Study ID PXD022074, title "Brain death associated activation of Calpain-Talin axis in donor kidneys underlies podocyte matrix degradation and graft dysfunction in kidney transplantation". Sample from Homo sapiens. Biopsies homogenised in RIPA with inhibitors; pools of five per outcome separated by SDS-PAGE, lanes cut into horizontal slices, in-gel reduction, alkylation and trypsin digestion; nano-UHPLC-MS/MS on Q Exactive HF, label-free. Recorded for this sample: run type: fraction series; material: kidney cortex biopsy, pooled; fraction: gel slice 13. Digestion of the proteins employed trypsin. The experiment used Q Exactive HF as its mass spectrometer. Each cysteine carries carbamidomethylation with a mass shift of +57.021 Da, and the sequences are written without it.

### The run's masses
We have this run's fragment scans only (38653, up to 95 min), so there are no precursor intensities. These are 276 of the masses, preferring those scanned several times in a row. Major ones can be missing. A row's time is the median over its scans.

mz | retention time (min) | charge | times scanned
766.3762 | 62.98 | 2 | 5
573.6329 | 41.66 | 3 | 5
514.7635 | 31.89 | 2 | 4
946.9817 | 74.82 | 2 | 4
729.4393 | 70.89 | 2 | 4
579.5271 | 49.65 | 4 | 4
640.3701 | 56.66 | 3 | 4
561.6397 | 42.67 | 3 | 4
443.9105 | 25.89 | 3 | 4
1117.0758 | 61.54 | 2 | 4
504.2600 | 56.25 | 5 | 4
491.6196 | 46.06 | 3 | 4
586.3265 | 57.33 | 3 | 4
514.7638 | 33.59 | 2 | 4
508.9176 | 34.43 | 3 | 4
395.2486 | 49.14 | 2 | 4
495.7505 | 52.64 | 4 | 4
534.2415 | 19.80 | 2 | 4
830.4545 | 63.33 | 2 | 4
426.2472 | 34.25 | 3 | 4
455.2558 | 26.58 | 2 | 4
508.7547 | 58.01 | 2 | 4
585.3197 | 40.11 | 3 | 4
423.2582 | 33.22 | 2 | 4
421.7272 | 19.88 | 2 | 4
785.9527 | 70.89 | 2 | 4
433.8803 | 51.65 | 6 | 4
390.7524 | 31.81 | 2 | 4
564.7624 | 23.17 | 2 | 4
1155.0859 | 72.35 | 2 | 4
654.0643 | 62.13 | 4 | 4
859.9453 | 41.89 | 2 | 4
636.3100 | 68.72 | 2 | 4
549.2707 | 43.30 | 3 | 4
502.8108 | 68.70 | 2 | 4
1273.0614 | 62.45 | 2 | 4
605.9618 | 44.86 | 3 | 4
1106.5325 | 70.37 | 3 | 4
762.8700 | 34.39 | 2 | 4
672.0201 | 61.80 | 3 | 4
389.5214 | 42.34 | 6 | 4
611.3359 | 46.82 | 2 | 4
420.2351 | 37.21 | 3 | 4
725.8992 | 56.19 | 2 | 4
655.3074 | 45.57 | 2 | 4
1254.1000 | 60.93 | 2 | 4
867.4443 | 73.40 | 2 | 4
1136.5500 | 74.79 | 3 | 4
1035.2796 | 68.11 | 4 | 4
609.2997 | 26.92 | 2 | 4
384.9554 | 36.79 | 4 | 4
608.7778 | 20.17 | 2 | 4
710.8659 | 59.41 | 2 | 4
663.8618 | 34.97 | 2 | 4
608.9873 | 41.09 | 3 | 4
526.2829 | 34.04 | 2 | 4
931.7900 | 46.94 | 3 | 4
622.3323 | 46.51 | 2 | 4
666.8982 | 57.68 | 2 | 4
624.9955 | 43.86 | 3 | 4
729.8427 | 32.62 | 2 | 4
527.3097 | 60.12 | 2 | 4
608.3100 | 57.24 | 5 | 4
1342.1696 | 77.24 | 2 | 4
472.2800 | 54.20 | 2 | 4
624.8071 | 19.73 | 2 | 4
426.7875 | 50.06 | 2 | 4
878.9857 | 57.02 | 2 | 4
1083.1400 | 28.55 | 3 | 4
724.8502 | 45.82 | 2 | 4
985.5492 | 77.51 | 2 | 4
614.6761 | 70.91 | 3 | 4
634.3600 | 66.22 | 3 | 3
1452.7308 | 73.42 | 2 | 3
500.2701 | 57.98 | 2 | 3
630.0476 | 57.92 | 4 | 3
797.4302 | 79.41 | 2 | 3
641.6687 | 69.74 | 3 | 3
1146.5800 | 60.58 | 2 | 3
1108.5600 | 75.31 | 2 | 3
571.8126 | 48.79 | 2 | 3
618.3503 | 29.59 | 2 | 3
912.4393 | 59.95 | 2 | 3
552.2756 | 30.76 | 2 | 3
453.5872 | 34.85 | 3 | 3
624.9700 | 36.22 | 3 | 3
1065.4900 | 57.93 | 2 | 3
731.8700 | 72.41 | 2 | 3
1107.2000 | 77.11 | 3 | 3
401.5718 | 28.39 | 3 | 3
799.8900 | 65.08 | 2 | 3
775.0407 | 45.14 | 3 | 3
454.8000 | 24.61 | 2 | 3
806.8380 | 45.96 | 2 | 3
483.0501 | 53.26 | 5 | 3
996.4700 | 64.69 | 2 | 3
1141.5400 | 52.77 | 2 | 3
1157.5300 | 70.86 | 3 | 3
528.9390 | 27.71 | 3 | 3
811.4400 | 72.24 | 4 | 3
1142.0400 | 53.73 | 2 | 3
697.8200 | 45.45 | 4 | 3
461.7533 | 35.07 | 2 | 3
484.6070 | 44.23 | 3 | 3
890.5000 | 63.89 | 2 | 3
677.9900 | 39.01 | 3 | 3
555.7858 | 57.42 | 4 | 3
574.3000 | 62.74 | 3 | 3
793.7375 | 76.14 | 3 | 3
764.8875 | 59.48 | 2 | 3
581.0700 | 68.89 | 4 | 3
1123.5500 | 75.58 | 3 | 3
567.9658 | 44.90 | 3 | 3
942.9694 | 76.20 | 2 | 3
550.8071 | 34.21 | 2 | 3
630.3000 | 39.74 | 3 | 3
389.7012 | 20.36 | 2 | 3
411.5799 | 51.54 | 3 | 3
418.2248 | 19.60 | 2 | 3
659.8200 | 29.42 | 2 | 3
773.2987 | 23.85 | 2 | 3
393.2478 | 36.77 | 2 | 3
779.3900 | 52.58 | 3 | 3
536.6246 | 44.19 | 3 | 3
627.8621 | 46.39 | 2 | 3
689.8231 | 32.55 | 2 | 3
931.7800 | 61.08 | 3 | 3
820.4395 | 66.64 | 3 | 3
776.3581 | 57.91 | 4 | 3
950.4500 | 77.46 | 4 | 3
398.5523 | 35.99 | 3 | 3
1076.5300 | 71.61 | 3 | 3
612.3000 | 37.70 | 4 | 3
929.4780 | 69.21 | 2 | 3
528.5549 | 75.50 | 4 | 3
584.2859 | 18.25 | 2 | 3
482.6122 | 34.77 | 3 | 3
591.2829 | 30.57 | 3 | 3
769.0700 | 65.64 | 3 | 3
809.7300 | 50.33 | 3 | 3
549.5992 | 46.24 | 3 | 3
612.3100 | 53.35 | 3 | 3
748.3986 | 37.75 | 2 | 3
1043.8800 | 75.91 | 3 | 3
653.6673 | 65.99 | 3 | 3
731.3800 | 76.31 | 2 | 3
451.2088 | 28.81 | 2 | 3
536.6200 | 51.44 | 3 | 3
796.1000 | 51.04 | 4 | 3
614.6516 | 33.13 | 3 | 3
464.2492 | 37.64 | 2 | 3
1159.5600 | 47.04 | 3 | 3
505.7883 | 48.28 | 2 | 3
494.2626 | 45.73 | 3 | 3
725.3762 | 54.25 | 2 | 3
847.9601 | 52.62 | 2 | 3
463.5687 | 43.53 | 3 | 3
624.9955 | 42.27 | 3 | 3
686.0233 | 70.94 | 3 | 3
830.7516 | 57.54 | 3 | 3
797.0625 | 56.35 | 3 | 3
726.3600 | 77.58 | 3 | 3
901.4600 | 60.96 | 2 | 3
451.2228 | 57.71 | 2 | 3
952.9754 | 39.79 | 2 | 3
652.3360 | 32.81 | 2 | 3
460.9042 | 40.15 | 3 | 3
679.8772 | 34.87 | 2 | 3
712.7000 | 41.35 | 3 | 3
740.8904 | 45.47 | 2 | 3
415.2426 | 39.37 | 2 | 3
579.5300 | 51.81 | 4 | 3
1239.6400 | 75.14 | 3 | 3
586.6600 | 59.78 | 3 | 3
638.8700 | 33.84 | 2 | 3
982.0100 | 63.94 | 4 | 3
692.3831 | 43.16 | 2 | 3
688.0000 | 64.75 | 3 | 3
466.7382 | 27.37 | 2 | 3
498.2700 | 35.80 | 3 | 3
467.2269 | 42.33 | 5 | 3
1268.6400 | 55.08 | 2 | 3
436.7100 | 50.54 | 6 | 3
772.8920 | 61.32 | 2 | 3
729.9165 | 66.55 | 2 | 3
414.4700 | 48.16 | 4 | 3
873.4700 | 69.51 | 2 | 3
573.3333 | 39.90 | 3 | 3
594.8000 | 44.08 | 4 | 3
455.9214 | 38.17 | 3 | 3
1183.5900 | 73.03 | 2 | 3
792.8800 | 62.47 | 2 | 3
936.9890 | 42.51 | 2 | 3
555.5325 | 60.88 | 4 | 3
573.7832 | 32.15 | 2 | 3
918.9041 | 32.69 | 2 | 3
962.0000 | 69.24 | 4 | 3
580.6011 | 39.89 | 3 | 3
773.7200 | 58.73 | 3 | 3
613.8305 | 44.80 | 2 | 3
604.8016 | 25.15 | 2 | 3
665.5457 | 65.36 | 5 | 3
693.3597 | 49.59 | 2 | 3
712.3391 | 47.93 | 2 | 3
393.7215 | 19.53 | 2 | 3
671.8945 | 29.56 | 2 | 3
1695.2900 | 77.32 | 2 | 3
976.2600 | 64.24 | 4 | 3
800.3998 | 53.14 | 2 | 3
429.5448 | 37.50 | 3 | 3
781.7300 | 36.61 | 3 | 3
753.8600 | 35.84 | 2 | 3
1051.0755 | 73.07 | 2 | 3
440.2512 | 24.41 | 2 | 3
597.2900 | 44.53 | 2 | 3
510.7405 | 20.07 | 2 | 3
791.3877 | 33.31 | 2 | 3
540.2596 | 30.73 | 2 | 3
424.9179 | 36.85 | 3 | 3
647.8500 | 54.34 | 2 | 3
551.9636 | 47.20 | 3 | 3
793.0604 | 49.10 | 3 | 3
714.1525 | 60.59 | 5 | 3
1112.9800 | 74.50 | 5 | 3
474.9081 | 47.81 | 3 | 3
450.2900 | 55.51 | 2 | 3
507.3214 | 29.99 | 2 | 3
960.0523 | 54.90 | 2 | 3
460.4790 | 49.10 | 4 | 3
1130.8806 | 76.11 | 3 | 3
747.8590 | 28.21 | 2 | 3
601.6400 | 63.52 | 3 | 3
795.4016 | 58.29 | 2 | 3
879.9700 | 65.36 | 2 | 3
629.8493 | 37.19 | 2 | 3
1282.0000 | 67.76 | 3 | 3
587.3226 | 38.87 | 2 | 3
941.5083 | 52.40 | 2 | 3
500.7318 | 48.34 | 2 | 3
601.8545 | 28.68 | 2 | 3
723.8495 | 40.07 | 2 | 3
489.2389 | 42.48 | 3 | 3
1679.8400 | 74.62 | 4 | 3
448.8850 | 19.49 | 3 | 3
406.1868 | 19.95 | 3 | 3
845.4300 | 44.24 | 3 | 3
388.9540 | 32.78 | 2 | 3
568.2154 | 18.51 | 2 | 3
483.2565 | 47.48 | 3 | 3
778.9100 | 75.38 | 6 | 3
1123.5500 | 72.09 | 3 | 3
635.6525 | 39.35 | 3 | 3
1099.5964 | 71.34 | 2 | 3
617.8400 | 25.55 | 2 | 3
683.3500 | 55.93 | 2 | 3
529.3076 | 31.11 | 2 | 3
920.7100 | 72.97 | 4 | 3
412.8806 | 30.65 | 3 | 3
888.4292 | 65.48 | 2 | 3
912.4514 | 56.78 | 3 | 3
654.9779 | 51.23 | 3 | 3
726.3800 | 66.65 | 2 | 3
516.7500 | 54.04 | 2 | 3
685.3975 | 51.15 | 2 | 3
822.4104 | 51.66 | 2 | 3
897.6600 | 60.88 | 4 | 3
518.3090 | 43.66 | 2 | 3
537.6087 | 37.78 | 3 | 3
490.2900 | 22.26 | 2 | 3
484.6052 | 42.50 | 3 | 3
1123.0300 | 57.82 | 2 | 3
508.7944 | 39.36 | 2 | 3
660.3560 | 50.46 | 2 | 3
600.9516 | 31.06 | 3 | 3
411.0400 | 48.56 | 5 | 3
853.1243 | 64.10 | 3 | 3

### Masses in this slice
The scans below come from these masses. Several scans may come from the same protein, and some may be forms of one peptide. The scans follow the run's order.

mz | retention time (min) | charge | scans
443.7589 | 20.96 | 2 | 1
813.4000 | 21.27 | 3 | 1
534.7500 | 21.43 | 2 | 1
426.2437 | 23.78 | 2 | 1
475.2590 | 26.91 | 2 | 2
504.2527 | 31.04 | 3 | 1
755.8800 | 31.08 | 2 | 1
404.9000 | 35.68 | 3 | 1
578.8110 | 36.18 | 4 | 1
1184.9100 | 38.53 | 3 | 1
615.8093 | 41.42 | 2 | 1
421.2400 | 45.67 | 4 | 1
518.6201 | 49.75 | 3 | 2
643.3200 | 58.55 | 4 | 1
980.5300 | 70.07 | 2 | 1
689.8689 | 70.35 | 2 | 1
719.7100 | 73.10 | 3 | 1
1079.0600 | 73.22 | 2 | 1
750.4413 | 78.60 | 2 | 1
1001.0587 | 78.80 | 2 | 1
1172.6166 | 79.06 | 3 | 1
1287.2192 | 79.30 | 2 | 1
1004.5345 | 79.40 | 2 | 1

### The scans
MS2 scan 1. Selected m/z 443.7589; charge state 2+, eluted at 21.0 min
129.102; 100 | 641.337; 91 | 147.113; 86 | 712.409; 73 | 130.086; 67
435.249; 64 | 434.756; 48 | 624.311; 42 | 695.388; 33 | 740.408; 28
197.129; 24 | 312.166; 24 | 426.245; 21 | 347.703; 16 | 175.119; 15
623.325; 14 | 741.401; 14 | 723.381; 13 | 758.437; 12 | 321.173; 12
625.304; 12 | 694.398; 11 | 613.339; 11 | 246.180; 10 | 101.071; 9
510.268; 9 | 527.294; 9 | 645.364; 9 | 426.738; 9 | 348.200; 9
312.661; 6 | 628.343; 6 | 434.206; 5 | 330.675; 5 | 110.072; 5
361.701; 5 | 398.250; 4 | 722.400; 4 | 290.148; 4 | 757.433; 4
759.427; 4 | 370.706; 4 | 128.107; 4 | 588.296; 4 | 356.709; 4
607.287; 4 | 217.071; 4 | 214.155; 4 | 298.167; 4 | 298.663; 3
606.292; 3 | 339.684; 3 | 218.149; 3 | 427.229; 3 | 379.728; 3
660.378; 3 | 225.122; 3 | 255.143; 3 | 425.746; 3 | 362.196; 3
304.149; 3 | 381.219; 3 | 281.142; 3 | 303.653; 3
Assignments: 147.11 is y1 +K | 246.18 is y2 +V | 645.36 is y5 +REN | 379.73 is y6^2 +L | 398.25 is b3 +QLR | 527.29 is b4 +E | 641.34 is b5 +N | 321.17 is b5^2 | 740.41 is b6 +V | 370.71 is b6^2 | 129.10 is y1-H2O | 130.09 is y1-NH3 | 628.34 is y5-NH3 | 225.12 is b2-NH3 | 381.22 is b3-NH3 | 510.27 is b4-NH3 | 255.14 is b4-H2O^2 | 623.33 is b5-H2O | 624.31 is b5-NH3 | 312.17 is b5-H2O^2 | 312.66 is b5-NH3^2 | 722.40 is b6-H2O | 723.38 is b6-NH3 | 361.70 is b6-H2O^2 | 362.20 is b6-NH3^2 | 101.07 is a1 | 214.16 is a2 | 613.34 is a5 | 712.41 is a6 | 434.76 is precursor-H2O^2 | 435.25 is precursor-NH3^2
Best match: QLRENVK - 99%
Protein: Signal recognition particle subunit SRP54 (SRP54, P61011)

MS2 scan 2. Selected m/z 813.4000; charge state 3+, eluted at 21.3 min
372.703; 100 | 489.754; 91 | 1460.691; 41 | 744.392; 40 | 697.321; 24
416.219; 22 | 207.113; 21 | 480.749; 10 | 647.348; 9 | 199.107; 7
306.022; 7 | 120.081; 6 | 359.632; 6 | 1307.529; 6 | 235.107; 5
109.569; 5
Assignments: 647.35 is y5 | 1307.53 is b11 | 120.08 is F immonium
Best match: AFDHENTSELYKELLENEKK picked at isotope +1 - 40%; AFDHEN[+0.9840]TSELYKELLENEKK - 10%
The 1 Da shift has two readings: isotope or deamidation.
Protein: Abnormal spindle-like microcephaly-associated protein (ASPM, Q8IZT6), if the peptide is right

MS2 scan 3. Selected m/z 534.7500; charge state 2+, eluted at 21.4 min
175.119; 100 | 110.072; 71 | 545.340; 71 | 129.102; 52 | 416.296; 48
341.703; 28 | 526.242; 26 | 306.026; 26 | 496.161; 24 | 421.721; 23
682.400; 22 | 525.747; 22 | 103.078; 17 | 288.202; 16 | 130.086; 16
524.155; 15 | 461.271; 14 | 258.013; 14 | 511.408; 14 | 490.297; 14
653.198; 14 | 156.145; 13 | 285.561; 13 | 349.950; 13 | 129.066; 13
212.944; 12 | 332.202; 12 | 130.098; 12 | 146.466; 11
Assignments: 175.12 is y1 +R | 288.20 is y2 +I | 416.30 is y3 +K | 545.34 is y4 +E | 682.40 is y5 +H | 341.70 is y5^2 | 421.72 is y6^2 +C | 524.16 is b4 | 653.20 is b5 +E | 496.16 is a4 | 525.75 is precursor-H2O^2 | 110.07 is H immonium
Best match: [-17.0265]-QDCHEKIR - 99%
Protein: Adenylosuccinate lyase (ADSL, P30566)

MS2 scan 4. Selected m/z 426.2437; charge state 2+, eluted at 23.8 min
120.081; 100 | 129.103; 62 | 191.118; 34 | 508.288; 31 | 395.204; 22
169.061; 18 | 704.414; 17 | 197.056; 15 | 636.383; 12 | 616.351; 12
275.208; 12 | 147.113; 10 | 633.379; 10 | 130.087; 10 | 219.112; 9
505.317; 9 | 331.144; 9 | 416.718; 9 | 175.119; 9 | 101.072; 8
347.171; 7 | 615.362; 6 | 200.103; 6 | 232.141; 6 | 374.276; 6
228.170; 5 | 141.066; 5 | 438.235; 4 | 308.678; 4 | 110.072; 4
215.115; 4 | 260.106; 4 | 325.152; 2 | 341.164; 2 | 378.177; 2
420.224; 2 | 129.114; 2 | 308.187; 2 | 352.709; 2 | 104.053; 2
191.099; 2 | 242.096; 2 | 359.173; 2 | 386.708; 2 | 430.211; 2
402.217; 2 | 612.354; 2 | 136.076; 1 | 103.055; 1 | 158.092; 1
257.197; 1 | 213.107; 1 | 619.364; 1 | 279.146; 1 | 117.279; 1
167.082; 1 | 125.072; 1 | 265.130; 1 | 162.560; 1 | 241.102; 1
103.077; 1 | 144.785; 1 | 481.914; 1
Assignments: 147.11 is y1 +K | 275.21 is y2 +K | 374.28 is y3 +V | 505.32 is y4 +M | 633.38 is y5 +Q | 704.41 is y6 +A | 352.71 is y6^2 | 219.11 is b2 +FA | 347.17 is b3 +Q | 129.10 is y1-H2O | 130.09 is y1-NH3 | 257.20 is y2-H2O | 616.35 is y5-NH3 | 308.68 is y5-NH3^2 | 191.12 is a2 | 200.10 is int(AQ) | 228.17 is int(VK) | 260.11 is int(QM) | 331.14 is int(AQM) | 359.17 is int(QMV) | 430.21 is int(AQMV) | 101.07 is Q immonium | 104.05 is M immonium | 120.08 is F immonium
Best match: FAQMVKK - 99%
Protein: Signal recognition particle subunit SRP54 (SRP54, P61011)

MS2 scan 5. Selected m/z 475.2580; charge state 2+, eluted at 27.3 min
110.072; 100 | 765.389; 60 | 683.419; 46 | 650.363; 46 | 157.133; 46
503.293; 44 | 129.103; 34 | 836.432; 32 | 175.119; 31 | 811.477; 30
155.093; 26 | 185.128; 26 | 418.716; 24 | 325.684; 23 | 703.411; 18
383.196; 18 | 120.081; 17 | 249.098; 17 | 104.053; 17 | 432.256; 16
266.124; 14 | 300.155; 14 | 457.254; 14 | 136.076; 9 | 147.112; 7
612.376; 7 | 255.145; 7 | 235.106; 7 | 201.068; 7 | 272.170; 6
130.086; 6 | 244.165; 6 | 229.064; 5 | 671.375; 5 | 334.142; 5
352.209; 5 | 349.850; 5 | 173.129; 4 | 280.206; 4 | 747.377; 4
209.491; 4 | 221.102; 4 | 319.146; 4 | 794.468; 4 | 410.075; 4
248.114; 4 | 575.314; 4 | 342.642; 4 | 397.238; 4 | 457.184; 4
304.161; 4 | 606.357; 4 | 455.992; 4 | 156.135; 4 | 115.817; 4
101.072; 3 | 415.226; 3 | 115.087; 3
Assignments: 175.12 is y1 +R | 304.16 is y2 +E | 432.26 is y3 +K | 503.29 is y4 +A | 650.36 is y5 +F | 325.68 is y5^2 | 765.39 is y6 +D | 383.20 is y6^2 | 836.43 is y7 +A | 418.72 is y7^2 | 185.13 is b2 +LA | 300.16 is b3 +D | 415.23 is y3-NH3 | 747.38 is y6-H2O | 157.13 is a2 | 334.14 is int(ADF) | 120.08 is F immonium
Best match: LADFAKER - 99%
Protein: Adenylosuccinate lyase (ADSL, P30566)

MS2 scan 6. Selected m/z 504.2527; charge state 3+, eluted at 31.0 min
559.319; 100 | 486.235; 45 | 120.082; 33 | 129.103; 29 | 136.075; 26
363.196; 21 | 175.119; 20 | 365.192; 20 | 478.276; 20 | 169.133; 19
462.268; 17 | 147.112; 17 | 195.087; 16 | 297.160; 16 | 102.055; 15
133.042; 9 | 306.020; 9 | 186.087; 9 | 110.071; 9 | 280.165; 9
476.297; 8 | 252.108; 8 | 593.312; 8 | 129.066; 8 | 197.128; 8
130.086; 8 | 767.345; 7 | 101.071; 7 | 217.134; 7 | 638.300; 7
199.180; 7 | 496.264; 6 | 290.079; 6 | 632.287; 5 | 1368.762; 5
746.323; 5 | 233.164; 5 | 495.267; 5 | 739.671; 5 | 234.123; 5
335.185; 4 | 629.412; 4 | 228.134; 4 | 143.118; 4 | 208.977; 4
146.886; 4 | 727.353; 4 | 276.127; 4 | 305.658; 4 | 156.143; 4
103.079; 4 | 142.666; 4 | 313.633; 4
Assignments: 175.12 is y1 +R | 363.20 is y3 +TS | 462.27 is y4 +V | 559.32 is y5 +P | 280.17 is y5^2 | 727.35 is y13^2 | 195.09 is b2 +GH | 252.11 is b3 +G | 365.19 is b4 +L | 478.28 is b5 +I | 638.30 is b6 +C | 767.35 is b7 +E | 335.19 is y6-H2O^2 | 169.13 is int(PV-CO) | 186.09 is int(GQ) | 197.13 is int(PV) | 290.08 is int(CE) | 101.07 is Q immonium | 102.06 is E immonium | 110.07 is H immonium | 133.04 is C(cam) immonium
Best match: GHGLICEGQPVTSR - 99%
Protein: FGGY carbohydrate kinase domain-containing protein (FGGY, Q96C11)

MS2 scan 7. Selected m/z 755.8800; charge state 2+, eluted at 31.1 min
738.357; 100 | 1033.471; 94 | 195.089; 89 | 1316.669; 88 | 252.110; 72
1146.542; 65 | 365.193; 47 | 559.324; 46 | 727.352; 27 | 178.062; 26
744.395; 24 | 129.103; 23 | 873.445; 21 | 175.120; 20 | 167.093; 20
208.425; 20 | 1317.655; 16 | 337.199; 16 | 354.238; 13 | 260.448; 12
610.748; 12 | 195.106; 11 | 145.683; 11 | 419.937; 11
The same neutral mass as scan 6, in a different charge state and at about the same time. Recurring here: scan 6's b2, b3, b4, y1, y5 and y13^2.
Assignments: 175.12 is y1 +R | 559.32 is y5 | 744.40 is y7 +GQ | 873.45 is y8 +E | 1033.47 is y9 +C | 1146.54 is y10 +I | 1316.67 is y12 +GL | 727.35 is y13^2 +H | 195.09 is b2 +GH | 252.11 is b3 +G | 365.19 is b4 +L | 167.09 is a2 | 337.20 is a4
Best match: GHGLICEGQPVTSR - 90%
Protein: FGGY carbohydrate kinase domain-containing protein (FGGY, Q96C11)

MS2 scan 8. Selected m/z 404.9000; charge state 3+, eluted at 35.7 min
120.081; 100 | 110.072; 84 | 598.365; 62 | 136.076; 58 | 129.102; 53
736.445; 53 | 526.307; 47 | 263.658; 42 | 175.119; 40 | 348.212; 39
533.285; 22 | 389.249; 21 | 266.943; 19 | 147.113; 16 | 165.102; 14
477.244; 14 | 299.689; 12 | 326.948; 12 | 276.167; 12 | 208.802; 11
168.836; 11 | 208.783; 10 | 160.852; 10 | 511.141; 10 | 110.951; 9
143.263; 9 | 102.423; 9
Assignments: 175.12 is y1 +R | 276.17 is y2 +T | 389.25 is y3 +L | 526.31 is y4 +H | 263.66 is y4^2 | 736.45 is y6 +PI | 477.24 is b5 | 110.07 is H immonium | 120.08 is F immonium
Best match: KGSGFPIHLTR - 99%
Protein: Cytochrome P450 7B1 (CYP7B1, O75881)

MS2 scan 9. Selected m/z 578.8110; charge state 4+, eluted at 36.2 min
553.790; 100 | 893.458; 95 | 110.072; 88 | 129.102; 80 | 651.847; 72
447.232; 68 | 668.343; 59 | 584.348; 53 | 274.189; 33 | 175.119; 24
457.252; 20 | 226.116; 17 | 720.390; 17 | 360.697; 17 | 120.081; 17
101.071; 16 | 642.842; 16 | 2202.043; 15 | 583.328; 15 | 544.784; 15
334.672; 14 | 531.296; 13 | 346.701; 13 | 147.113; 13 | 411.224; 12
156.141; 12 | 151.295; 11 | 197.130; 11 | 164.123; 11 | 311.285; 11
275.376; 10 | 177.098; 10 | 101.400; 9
Assignments: 175.12 is y1 +R | 274.19 is y2 +V | 531.30 is y4 +QE | 668.34 is y5 +H | 334.67 is y5^2 | 893.46 is y7 +PQ | 447.23 is y7^2 | 583.33 is b5 | 720.39 is b6 +H | 360.70 is b6^2 | 411.22 is b7^2 +T | 553.79 is b10^2 +GLD | 544.78 is b10-H2O^2 | 651.85 is b12-H2O^2 | 197.13 is int(VP) | 226.12 is int(PQ) | 101.07 is Q immonium | 110.07 is H immonium
Best match: RLQNAHTGLDLTVPQHQEVR - 90%
Protein: HCLS1-binding protein 3 (HS1BP3, Q53T59)

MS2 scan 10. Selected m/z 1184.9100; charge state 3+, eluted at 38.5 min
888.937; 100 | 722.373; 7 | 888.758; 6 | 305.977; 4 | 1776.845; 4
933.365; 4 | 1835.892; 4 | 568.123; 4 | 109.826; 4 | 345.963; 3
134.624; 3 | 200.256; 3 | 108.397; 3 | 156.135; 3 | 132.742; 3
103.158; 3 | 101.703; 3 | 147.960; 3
Assignments: 888.94 is y14^2 | 1776.85 is b15
Best match: LCDILDANVNVIYICSHHMNDELVLYYKK - 60%
Protein: IQ domain-containing protein H (IQCH, Q86VS3), if the peptide is right

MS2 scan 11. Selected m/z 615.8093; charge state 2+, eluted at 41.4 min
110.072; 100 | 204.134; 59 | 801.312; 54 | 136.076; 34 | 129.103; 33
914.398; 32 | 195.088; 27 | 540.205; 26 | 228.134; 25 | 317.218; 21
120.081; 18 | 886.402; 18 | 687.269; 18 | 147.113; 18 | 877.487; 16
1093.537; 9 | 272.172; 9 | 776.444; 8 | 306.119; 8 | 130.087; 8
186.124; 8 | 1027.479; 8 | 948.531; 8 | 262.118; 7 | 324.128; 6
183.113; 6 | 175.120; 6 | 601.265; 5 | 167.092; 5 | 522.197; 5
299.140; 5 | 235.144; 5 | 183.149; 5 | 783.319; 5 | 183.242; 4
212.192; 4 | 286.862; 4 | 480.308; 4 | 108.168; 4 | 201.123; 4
Assignments: 147.11 is y1 +K | 204.13 is y2 +G | 317.22 is y3 +L | 1093.54 is y10 | 195.09 is b2 +HG | 324.13 is b3 +E | 540.21 is b5 +SE | 687.27 is b6 +F | 801.31 is b7 +N | 914.40 is b8 +L | 1027.48 is b9 +L | 129.10 is y1-H2O | 130.09 is y1-NH3 | 186.12 is y2-H2O | 306.12 is b3-H2O | 522.20 is b5-H2O | 783.32 is b7-H2O | 167.09 is a2 | 886.40 is a8 | 228.13 is int(NL) | 262.12 is int(FN) | 110.07 is H immonium | 120.08 is F immonium
Best match: HGESEFNLLGK - 99%
Protein: 6-phosphofructo-2-kinase/fructose-2,6-bisphosphatase 2 (PFKFB2, O60825)

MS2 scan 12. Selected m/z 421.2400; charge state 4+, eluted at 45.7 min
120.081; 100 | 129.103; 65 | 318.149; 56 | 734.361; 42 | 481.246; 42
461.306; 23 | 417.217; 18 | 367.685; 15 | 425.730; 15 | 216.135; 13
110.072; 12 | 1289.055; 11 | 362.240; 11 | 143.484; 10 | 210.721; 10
Assignments: 362.24 is y3 +SKK | 461.31 is y4 +V | 318.15 is b5^2 | 734.36 is b6 +V | 367.69 is b6^2 | 417.22 is b7^2 +V | 481.25 is b8^2 +Q | 129.10 is y1-H2O | 216.14 is int(SK) | 110.07 is H immonium | 120.08 is F immonium
Best match: HRPEDVVQFLVSKK - 90%
Protein: HCLS1-binding protein 3 (HS1BP3, Q53T59)

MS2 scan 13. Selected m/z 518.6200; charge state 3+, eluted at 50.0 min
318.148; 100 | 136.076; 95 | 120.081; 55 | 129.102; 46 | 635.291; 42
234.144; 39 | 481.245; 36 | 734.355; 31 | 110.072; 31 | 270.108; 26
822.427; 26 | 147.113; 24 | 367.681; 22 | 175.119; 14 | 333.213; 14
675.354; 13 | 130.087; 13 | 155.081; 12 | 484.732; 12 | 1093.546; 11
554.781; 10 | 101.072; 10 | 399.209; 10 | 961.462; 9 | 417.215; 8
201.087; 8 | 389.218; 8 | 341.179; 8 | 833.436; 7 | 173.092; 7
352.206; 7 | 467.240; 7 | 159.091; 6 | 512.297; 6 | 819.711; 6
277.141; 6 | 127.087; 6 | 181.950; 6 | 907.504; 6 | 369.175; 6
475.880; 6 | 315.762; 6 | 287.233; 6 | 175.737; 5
Relative to scan 12, this peptide measures about 128.09 Da lighter. Shared peaks include scan 12's b5^2, b6, b6^2, b7^2 and b8^2. Shifted by that mass: scan 12's y3 to 234.14 (y2 here), y4 to 333.21 (y3 here).
Assignments: 147.11 is y1 +K | 234.14 is y2 +S | 333.21 is y3 +V | 635.29 is b5 | 318.15 is b5^2 | 734.36 is b6 +V | 367.68 is b6^2 | 833.44 is b7 +V | 417.22 is b7^2 | 481.25 is b8^2 +Q | 554.78 is b9^2 +F | 129.10 is y1-H2O | 130.09 is y1-NH3 | 352.21 is y6-H2O^2 | 277.14 is b2-NH3 | 389.22 is int(QFL) | 101.07 is Q immonium | 110.07 is H immonium | 120.08 is F immonium
Best match: HRPEDVVQFLVSK - 99%
Protein: HCLS1-binding protein 3 (HS1BP3, Q53T59)

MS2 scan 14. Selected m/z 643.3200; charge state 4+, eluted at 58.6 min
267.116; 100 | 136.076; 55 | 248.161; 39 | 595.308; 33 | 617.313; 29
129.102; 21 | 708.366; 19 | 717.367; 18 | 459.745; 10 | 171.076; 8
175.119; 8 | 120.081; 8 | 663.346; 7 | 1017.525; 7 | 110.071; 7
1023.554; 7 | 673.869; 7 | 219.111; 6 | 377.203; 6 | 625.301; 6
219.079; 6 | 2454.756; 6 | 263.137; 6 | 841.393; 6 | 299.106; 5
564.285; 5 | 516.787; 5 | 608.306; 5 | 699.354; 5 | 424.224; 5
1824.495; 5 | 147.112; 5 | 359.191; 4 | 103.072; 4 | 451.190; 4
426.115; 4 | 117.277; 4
Assignments: 175.12 is y1 +R | 451.19 is y3 +EM[+15.9949] | 564.29 is y4 +I | 841.39 is y6 +NY | 424.22 is b7^2 | 459.75 is b8^2 +A | 617.31 is b11^2 +ISD | 673.87 is b12^2 +L | 717.37 is b13^2 +S | 663.35 is y5-CH4SO | 608.31 is b11-H2O^2 | 708.37 is b13-H2O^2 | 110.07 is H immonium | 136.08 is Y immonium
Best match: LRIPDDHAISDLSMYNYIEM[+15.9949]R picked at isotope +2 - 90%
Protein: Kynurenine 3-monooxygenase (KMO, O15229)

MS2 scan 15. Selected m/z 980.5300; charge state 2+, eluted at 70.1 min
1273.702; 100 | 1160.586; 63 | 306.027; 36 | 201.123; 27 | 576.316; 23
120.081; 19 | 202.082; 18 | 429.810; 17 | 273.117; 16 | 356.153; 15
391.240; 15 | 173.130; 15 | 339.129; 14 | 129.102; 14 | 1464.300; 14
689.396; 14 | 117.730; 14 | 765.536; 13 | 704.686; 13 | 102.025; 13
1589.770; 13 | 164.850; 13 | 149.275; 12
Assignments: 391.24 is y3 +MLK | 576.32 is y5 +NA | 689.40 is y6 +L | 1160.59 is y10 | 1273.70 is y11 +I | 201.12 is b2 +SL | 129.10 is y1-H2O | 173.13 is a2 | 202.08 is int(SN) | 273.12 is int(SNA)
Best match: SLSNATIINEEVLNAMLK - 90%
Protein: Signal recognition particle subunit SRP54 (SRP54, P61011)

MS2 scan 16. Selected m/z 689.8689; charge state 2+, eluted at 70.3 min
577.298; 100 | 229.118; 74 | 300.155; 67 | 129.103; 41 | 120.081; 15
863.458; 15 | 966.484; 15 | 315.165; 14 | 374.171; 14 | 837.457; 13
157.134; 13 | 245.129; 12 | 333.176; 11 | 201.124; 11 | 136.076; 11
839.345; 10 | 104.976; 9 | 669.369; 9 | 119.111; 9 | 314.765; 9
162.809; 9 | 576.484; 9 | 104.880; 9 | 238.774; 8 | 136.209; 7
Assignments: 333.18 is y3 +EGK | 577.30 is y5 +PF | 837.46 is y7 +FL | 966.48 is y8 +E | 229.12 is b2 +ID | 300.16 is b3 +A | 129.10 is y1-H2O | 315.17 is y3-H2O | 201.12 is a2 | 245.13 is int(PF) | 374.17 is int(PFE) | 120.08 is F immonium
Best match: IDALEFLPFEGK - 99%
Protein: tRNA (guanine(10)-N(2))-methyltransferase TRMT11 (TRMT11, Q7Z4G4)

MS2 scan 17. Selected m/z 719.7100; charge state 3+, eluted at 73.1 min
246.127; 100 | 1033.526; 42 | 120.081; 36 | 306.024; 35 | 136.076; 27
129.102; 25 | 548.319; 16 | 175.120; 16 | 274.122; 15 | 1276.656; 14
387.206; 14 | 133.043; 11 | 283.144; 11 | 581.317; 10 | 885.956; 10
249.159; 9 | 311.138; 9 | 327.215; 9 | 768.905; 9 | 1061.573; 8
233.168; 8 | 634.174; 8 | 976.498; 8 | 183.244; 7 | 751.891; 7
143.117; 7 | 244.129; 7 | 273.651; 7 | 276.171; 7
Assignments: 175.12 is y1 +R | 548.32 is y4 +PYL | 1033.53 is y9 | 581.32 is y10^2 +K | 1276.66 is y11 +D | 768.91 is y13^2 +FL | 885.96 is y15^2 +AY | 274.12 is b2 +CL | 387.21 is b3 +L | 133.04 is a1 | 246.13 is a2 | 244.13 is int(DK) | 283.14 is int(YF-CO) | 311.14 is int(YF) | 120.08 is F immonium | 136.08 is Y immonium
Best match: CLLAYFLDKGADELPYLR - 99%
Protein: 6-phosphofructo-2-kinase/fructose-2,6-bisphosphatase 2 (PFKFB2, O60825)

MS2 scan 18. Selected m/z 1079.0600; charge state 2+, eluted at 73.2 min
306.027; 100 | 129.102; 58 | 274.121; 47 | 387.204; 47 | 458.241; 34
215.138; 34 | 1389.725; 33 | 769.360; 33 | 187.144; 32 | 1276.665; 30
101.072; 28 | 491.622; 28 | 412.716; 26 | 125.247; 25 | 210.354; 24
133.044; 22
Assignments: 1389.73 is y12 | 274.12 is b2 +CL | 387.20 is b3 +L | 458.24 is b4 +A | 133.04 is a1
Best match: CLLAYFLDKGADELPYLR - 90%
Protein: 6-phosphofructo-2-kinase/fructose-2,6-bisphosphatase 2 (PFKFB2, O60825)

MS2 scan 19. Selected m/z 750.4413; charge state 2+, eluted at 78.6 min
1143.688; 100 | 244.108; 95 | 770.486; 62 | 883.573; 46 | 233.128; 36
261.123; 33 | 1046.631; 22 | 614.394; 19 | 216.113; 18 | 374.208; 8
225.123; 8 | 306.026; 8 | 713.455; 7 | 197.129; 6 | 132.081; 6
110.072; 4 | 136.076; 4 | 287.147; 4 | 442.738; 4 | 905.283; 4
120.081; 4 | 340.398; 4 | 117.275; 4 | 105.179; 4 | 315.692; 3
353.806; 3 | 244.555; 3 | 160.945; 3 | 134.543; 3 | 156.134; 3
Assignments: 614.39 is y5 | 713.46 is y6 +V | 770.49 is y7 +G | 883.57 is y8 +L | 1046.63 is y9 +Y | 1143.69 is y10 +P | 244.11 is b2 +GW | 216.11 is a2 | 233.13 is int(PY-CO) | 261.12 is int(PY) | 374.21 is int(LPY) | 136.08 is Y immonium
Best match: GWLPYLGVVLNLR - 99%
Protein: Cytochrome P450 7B1 (CYP7B1, O75881)

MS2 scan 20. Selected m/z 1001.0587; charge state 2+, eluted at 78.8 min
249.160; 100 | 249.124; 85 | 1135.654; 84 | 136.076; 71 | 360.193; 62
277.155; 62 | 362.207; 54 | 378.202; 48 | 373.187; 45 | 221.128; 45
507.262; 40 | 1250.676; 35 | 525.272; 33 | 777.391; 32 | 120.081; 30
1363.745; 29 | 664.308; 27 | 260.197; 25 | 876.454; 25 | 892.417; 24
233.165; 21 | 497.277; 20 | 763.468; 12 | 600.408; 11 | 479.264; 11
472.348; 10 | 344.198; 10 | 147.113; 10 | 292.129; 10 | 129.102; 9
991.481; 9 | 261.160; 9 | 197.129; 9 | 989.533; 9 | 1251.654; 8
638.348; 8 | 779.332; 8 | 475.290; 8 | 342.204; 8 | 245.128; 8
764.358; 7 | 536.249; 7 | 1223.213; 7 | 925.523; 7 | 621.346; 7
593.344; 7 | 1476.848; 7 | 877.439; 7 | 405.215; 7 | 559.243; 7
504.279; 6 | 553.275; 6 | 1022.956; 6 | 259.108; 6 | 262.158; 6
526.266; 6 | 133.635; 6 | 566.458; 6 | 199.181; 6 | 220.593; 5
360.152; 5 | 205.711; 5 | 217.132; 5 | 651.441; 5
Assignments: 147.11 is y1 +K | 260.20 is y2 +I | 472.35 is y4 +LV | 600.41 is y5 +Q | 763.47 is y6 +Y | 1135.65 is y9 +PFQ | 1250.68 is y10 +D | 1363.75 is y11 +L | 1476.85 is y12 +I | 277.16 is b2 +YI | 378.20 is b3 +T | 525.27 is b4 +F | 638.35 is b5 +I | 129.10 is y1-H2O | 360.19 is b3-H2O | 507.26 is b4-H2O | 249.16 is a2 | 497.28 is a4 | 217.13 is int(PF-CO) | 221.13 is int(TF-CO) | 233.17 is int(FI-CO) | 245.13 is int(PF) | 249.12 is int(TF) | 261.16 is int(FI) | 292.13 is int(QY) | 342.20 is int(ILD) | 344.20 is int(ITF-H2O) | 360.15 is int(DPF) | 362.21 is int(ITF) | 373.19 is int(PFQ) | 405.22 is int(YQL) | 475.29 is int(ITFI) | 504.28 is int(YQLV) | 536.25 is int(PFQY) | 664.31 is int(PFQYQ) | 777.39 is int(PFQYQL) | 120.08 is F immonium | 136.08 is Y immonium
Best match: YITFILDPFQYQLVIK - 99%
Protein: Cytochrome P450 7B1 (CYP7B1, O75881)

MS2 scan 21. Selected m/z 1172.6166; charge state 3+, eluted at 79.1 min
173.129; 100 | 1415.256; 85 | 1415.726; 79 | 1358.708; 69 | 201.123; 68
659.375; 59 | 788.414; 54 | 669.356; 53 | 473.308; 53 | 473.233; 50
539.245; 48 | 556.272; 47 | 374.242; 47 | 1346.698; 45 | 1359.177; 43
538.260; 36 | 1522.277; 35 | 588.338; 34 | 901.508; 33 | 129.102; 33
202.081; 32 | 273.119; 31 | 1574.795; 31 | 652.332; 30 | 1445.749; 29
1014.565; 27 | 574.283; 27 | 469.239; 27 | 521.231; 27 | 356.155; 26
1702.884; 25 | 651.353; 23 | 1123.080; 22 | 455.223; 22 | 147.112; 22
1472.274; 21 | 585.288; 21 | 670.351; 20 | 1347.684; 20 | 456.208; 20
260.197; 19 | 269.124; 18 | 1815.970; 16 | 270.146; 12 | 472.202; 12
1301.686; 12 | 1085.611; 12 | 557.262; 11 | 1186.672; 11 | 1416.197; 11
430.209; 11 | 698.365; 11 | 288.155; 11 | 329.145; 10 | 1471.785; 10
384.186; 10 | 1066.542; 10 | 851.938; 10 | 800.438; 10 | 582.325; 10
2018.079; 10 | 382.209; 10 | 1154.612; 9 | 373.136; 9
Assignments: 147.11 is y1 +K | 260.20 is y2 +I | 374.24 is y3 +N | 473.31 is y4 +V | 588.34 is y5 +D | 659.38 is y6 +A | 788.41 is y7 +E | 901.51 is y8 +L | 1014.57 is y9 +L | 1085.61 is y10 +A | 1186.67 is y11 +T | 1346.70 is y12 +C | 1445.75 is y13 +V | 1574.80 is y14 +E | 1702.88 is y15 +K | 1815.97 is y16 +L | 2018.08 is y18 +AM | 1066.54 is y19^2 +N | 1123.08 is y20^2 +L | 1301.69 is y23^2 +EEV | 1358.71 is y24^2 +N | 1415.26 is y25^2 +I | 1471.79 is y26^2 +I | 201.12 is b2 +SL | 288.16 is b3 +S | 473.23 is b5 +NA | 574.28 is b6 +T | 800.44 is b8 +II | 1522.28 is b28^2 | 129.10 is y1-H2O | 270.15 is b3-H2O | 384.19 is b4-H2O | 455.22 is b5-H2O | 456.21 is b5-NH3 | 556.27 is b6-H2O | 557.26 is b6-NH3 | 669.36 is b7-H2O | 670.35 is b7-NH3 | 173.13 is a2 | 202.08 is int(SN) | 273.12 is int(SNA) | 329.15 is int(DVN) | 373.14 is int(NEE) | 430.21 is int(LNAM) | 472.20 is int(NEEV) | 1472.27 is y26^2+i
Best match: SLSNATIINEEVLNAMLKEVCTALLEADVNIK - 99%
Protein: Signal recognition particle subunit SRP54 (SRP54, P61011)

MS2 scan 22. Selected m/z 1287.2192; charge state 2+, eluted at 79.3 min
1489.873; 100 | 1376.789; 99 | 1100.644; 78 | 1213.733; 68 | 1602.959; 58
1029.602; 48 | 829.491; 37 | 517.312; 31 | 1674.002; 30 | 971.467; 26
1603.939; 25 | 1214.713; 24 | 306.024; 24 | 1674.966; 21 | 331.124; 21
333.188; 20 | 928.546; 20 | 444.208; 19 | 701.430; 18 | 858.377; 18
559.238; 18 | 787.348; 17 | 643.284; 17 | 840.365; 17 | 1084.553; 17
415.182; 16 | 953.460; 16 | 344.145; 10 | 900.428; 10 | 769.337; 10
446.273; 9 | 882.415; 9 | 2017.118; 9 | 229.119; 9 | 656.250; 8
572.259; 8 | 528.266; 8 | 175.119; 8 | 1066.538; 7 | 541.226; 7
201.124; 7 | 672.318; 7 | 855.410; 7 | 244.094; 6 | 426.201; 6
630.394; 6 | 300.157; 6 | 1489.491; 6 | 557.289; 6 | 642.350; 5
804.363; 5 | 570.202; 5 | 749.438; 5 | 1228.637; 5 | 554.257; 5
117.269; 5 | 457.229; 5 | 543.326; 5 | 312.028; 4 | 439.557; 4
Assignments: 175.12 is y1 +R | 333.19 is y3 +GT | 446.27 is y4 +L | 517.31 is y5 +A | 630.39 is y6 +I | 701.43 is y7 +A | 829.49 is y8 +Q | 928.55 is y9 +V | 1029.60 is y10 +T | 1100.64 is y11 +A | 1213.73 is y12 +L | 1376.79 is y13 +Y | 1489.87 is y14 +L | 1602.96 is y15 +I | 1674.00 is y16 +A | 2017.12 is y19 +DDL | 201.12 is b2 +LS | 444.21 is b4 +QD | 557.29 is b5 +L | 672.32 is b6 +D | 787.35 is b7 +D | 900.43 is b8 +L | 971.47 is b9 +A | 1084.55 is b10 +I | 426.20 is b4-H2O | 769.34 is b7-H2O | 882.42 is b8-H2O | 953.46 is b9-H2O | 1066.54 is b10-H2O | 229.12 is int(DL) | 244.09 is int(QD) | 300.16 is int(DLA) | 331.12 is int(SQD) | 344.15 is int(DLD) | 415.18 is int(DDLA) | 457.23 is int(LDDL)
Best match: LSQDLDDLAILYLATVQAIALGTR - 99%
Protein: FGGY carbohydrate kinase domain-containing protein (FGGY, Q96C11)

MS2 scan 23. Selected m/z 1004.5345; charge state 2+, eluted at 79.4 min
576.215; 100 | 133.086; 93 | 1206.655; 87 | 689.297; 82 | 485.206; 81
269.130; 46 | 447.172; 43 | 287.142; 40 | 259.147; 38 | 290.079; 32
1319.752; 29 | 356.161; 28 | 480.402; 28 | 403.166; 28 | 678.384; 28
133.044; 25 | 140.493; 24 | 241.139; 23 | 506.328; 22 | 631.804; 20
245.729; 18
Assignments: 506.33 is y4 | 678.38 is y6 +GD | 1206.66 is y11 | 1319.75 is y12 +L | 287.14 is b2 +[+42.0106]-IM | 447.17 is b3 +C | 576.22 is b4 +E | 689.30 is b5 +I | 269.13 is b2-H2O | 259.15 is a2 | 290.08 is int(CE) | 403.17 is int(CEI) | 133.04 is C(cam) immonium
Best match: [+42.0106]-IMCEILSSLQIGDFLVK - 40%
Protein: Histidine--tRNA ligase, cytoplasmic (HARS1, P12081), if the peptide is right

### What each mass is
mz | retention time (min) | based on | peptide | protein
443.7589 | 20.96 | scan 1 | QLRENVK | SRP54
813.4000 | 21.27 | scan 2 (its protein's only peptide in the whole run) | AFDHENTSELYKELLENEKK picked at isotope +1 (only a guess) | ASPM, if the peptide is right (rests on one peptide)
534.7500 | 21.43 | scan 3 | [-17.0265]-QDCHEKIR | ADSL
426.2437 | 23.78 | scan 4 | FAQMVKK | SRP54
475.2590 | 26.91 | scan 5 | LADFAKER | ADSL
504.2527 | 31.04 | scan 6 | GHGLICEGQPVTSR | FGGY
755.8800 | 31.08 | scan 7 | GHGLICEGQPVTSR | FGGY
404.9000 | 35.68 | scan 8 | KGSGFPIHLTR | CYP7B1
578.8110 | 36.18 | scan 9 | RLQNAHTGLDLTVPQHQEVR | HS1BP3
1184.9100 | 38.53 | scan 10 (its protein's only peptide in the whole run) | LCDILDANVNVIYICSHHMNDELVLYYKK (uncertain) | IQCH, if the peptide is right (rests on one peptide)
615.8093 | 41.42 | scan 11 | HGESEFNLLGK | PFKFB2
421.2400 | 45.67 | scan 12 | HRPEDVVQFLVSKK | HS1BP3
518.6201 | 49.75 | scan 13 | HRPEDVVQFLVSK | HS1BP3
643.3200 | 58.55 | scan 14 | LRIPDDHAISDLSMYNYIEM[+15.9949]R picked at isotope +2 | KMO
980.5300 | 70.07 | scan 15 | SLSNATIINEEVLNAMLK | SRP54
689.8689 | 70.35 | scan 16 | IDALEFLPFEGK | TRMT11
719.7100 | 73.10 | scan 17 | CLLAYFLDKGADELPYLR | PFKFB2
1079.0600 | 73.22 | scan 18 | CLLAYFLDKGADELPYLR | PFKFB2
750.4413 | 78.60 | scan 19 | GWLPYLGVVLNLR | CYP7B1
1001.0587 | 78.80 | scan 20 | YITFILDPFQYQLVIK | CYP7B1
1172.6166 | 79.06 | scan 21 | SLSNATIINEEVLNAMLKEVCTALLEADVNIK | SRP54
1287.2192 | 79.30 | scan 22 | LSQDLDDLAILYLATVQAIALGTR | FGGY
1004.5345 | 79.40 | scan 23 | [+42.0106]-IMCEILSSLQIGDFLVK (only a guess) | HARS1, if the peptide is right

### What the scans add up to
- Scans 1, 4, 15 and 21: 4 peptides of Signal recognition particle subunit SRP54 (SRP54, P61011). These scans cover residues 16-47, 51-57 and 427-433 of its 504 residues.
- Scans 3 and 5: 2 peptides of Adenylosuccinate lyase (ADSL, P30566). These scans cover residues 142-149 and 397-404 of its 484 residues.
- Scans 6, 7 and 22: 2 peptides of FGGY carbohydrate kinase domain-containing protein (FGGY, Q96C11). These scans cover residues 275-288 and 413-436 of its 551 residues.
- Scans 8, 19 and 20: 3 peptides of Cytochrome P450 7B1 (CYP7B1, O75881). These scans cover residues 51-63, 89-104 and 333-343 of its 506 residues.
- Scans 9, 12 and 13: 3 peptides of HCLS1-binding protein 3 (HS1BP3, Q53T59). These scans cover residues 12-31 and 57-70 of its 392 residues.
- Scans 11, 17 and 18: 2 peptides of 6-phosphofructo-2-kinase/fructose-2,6-bisphosphatase 2 (PFKFB2, O60825). These scans cover residues 257-267 and 397-414 of its 505 residues.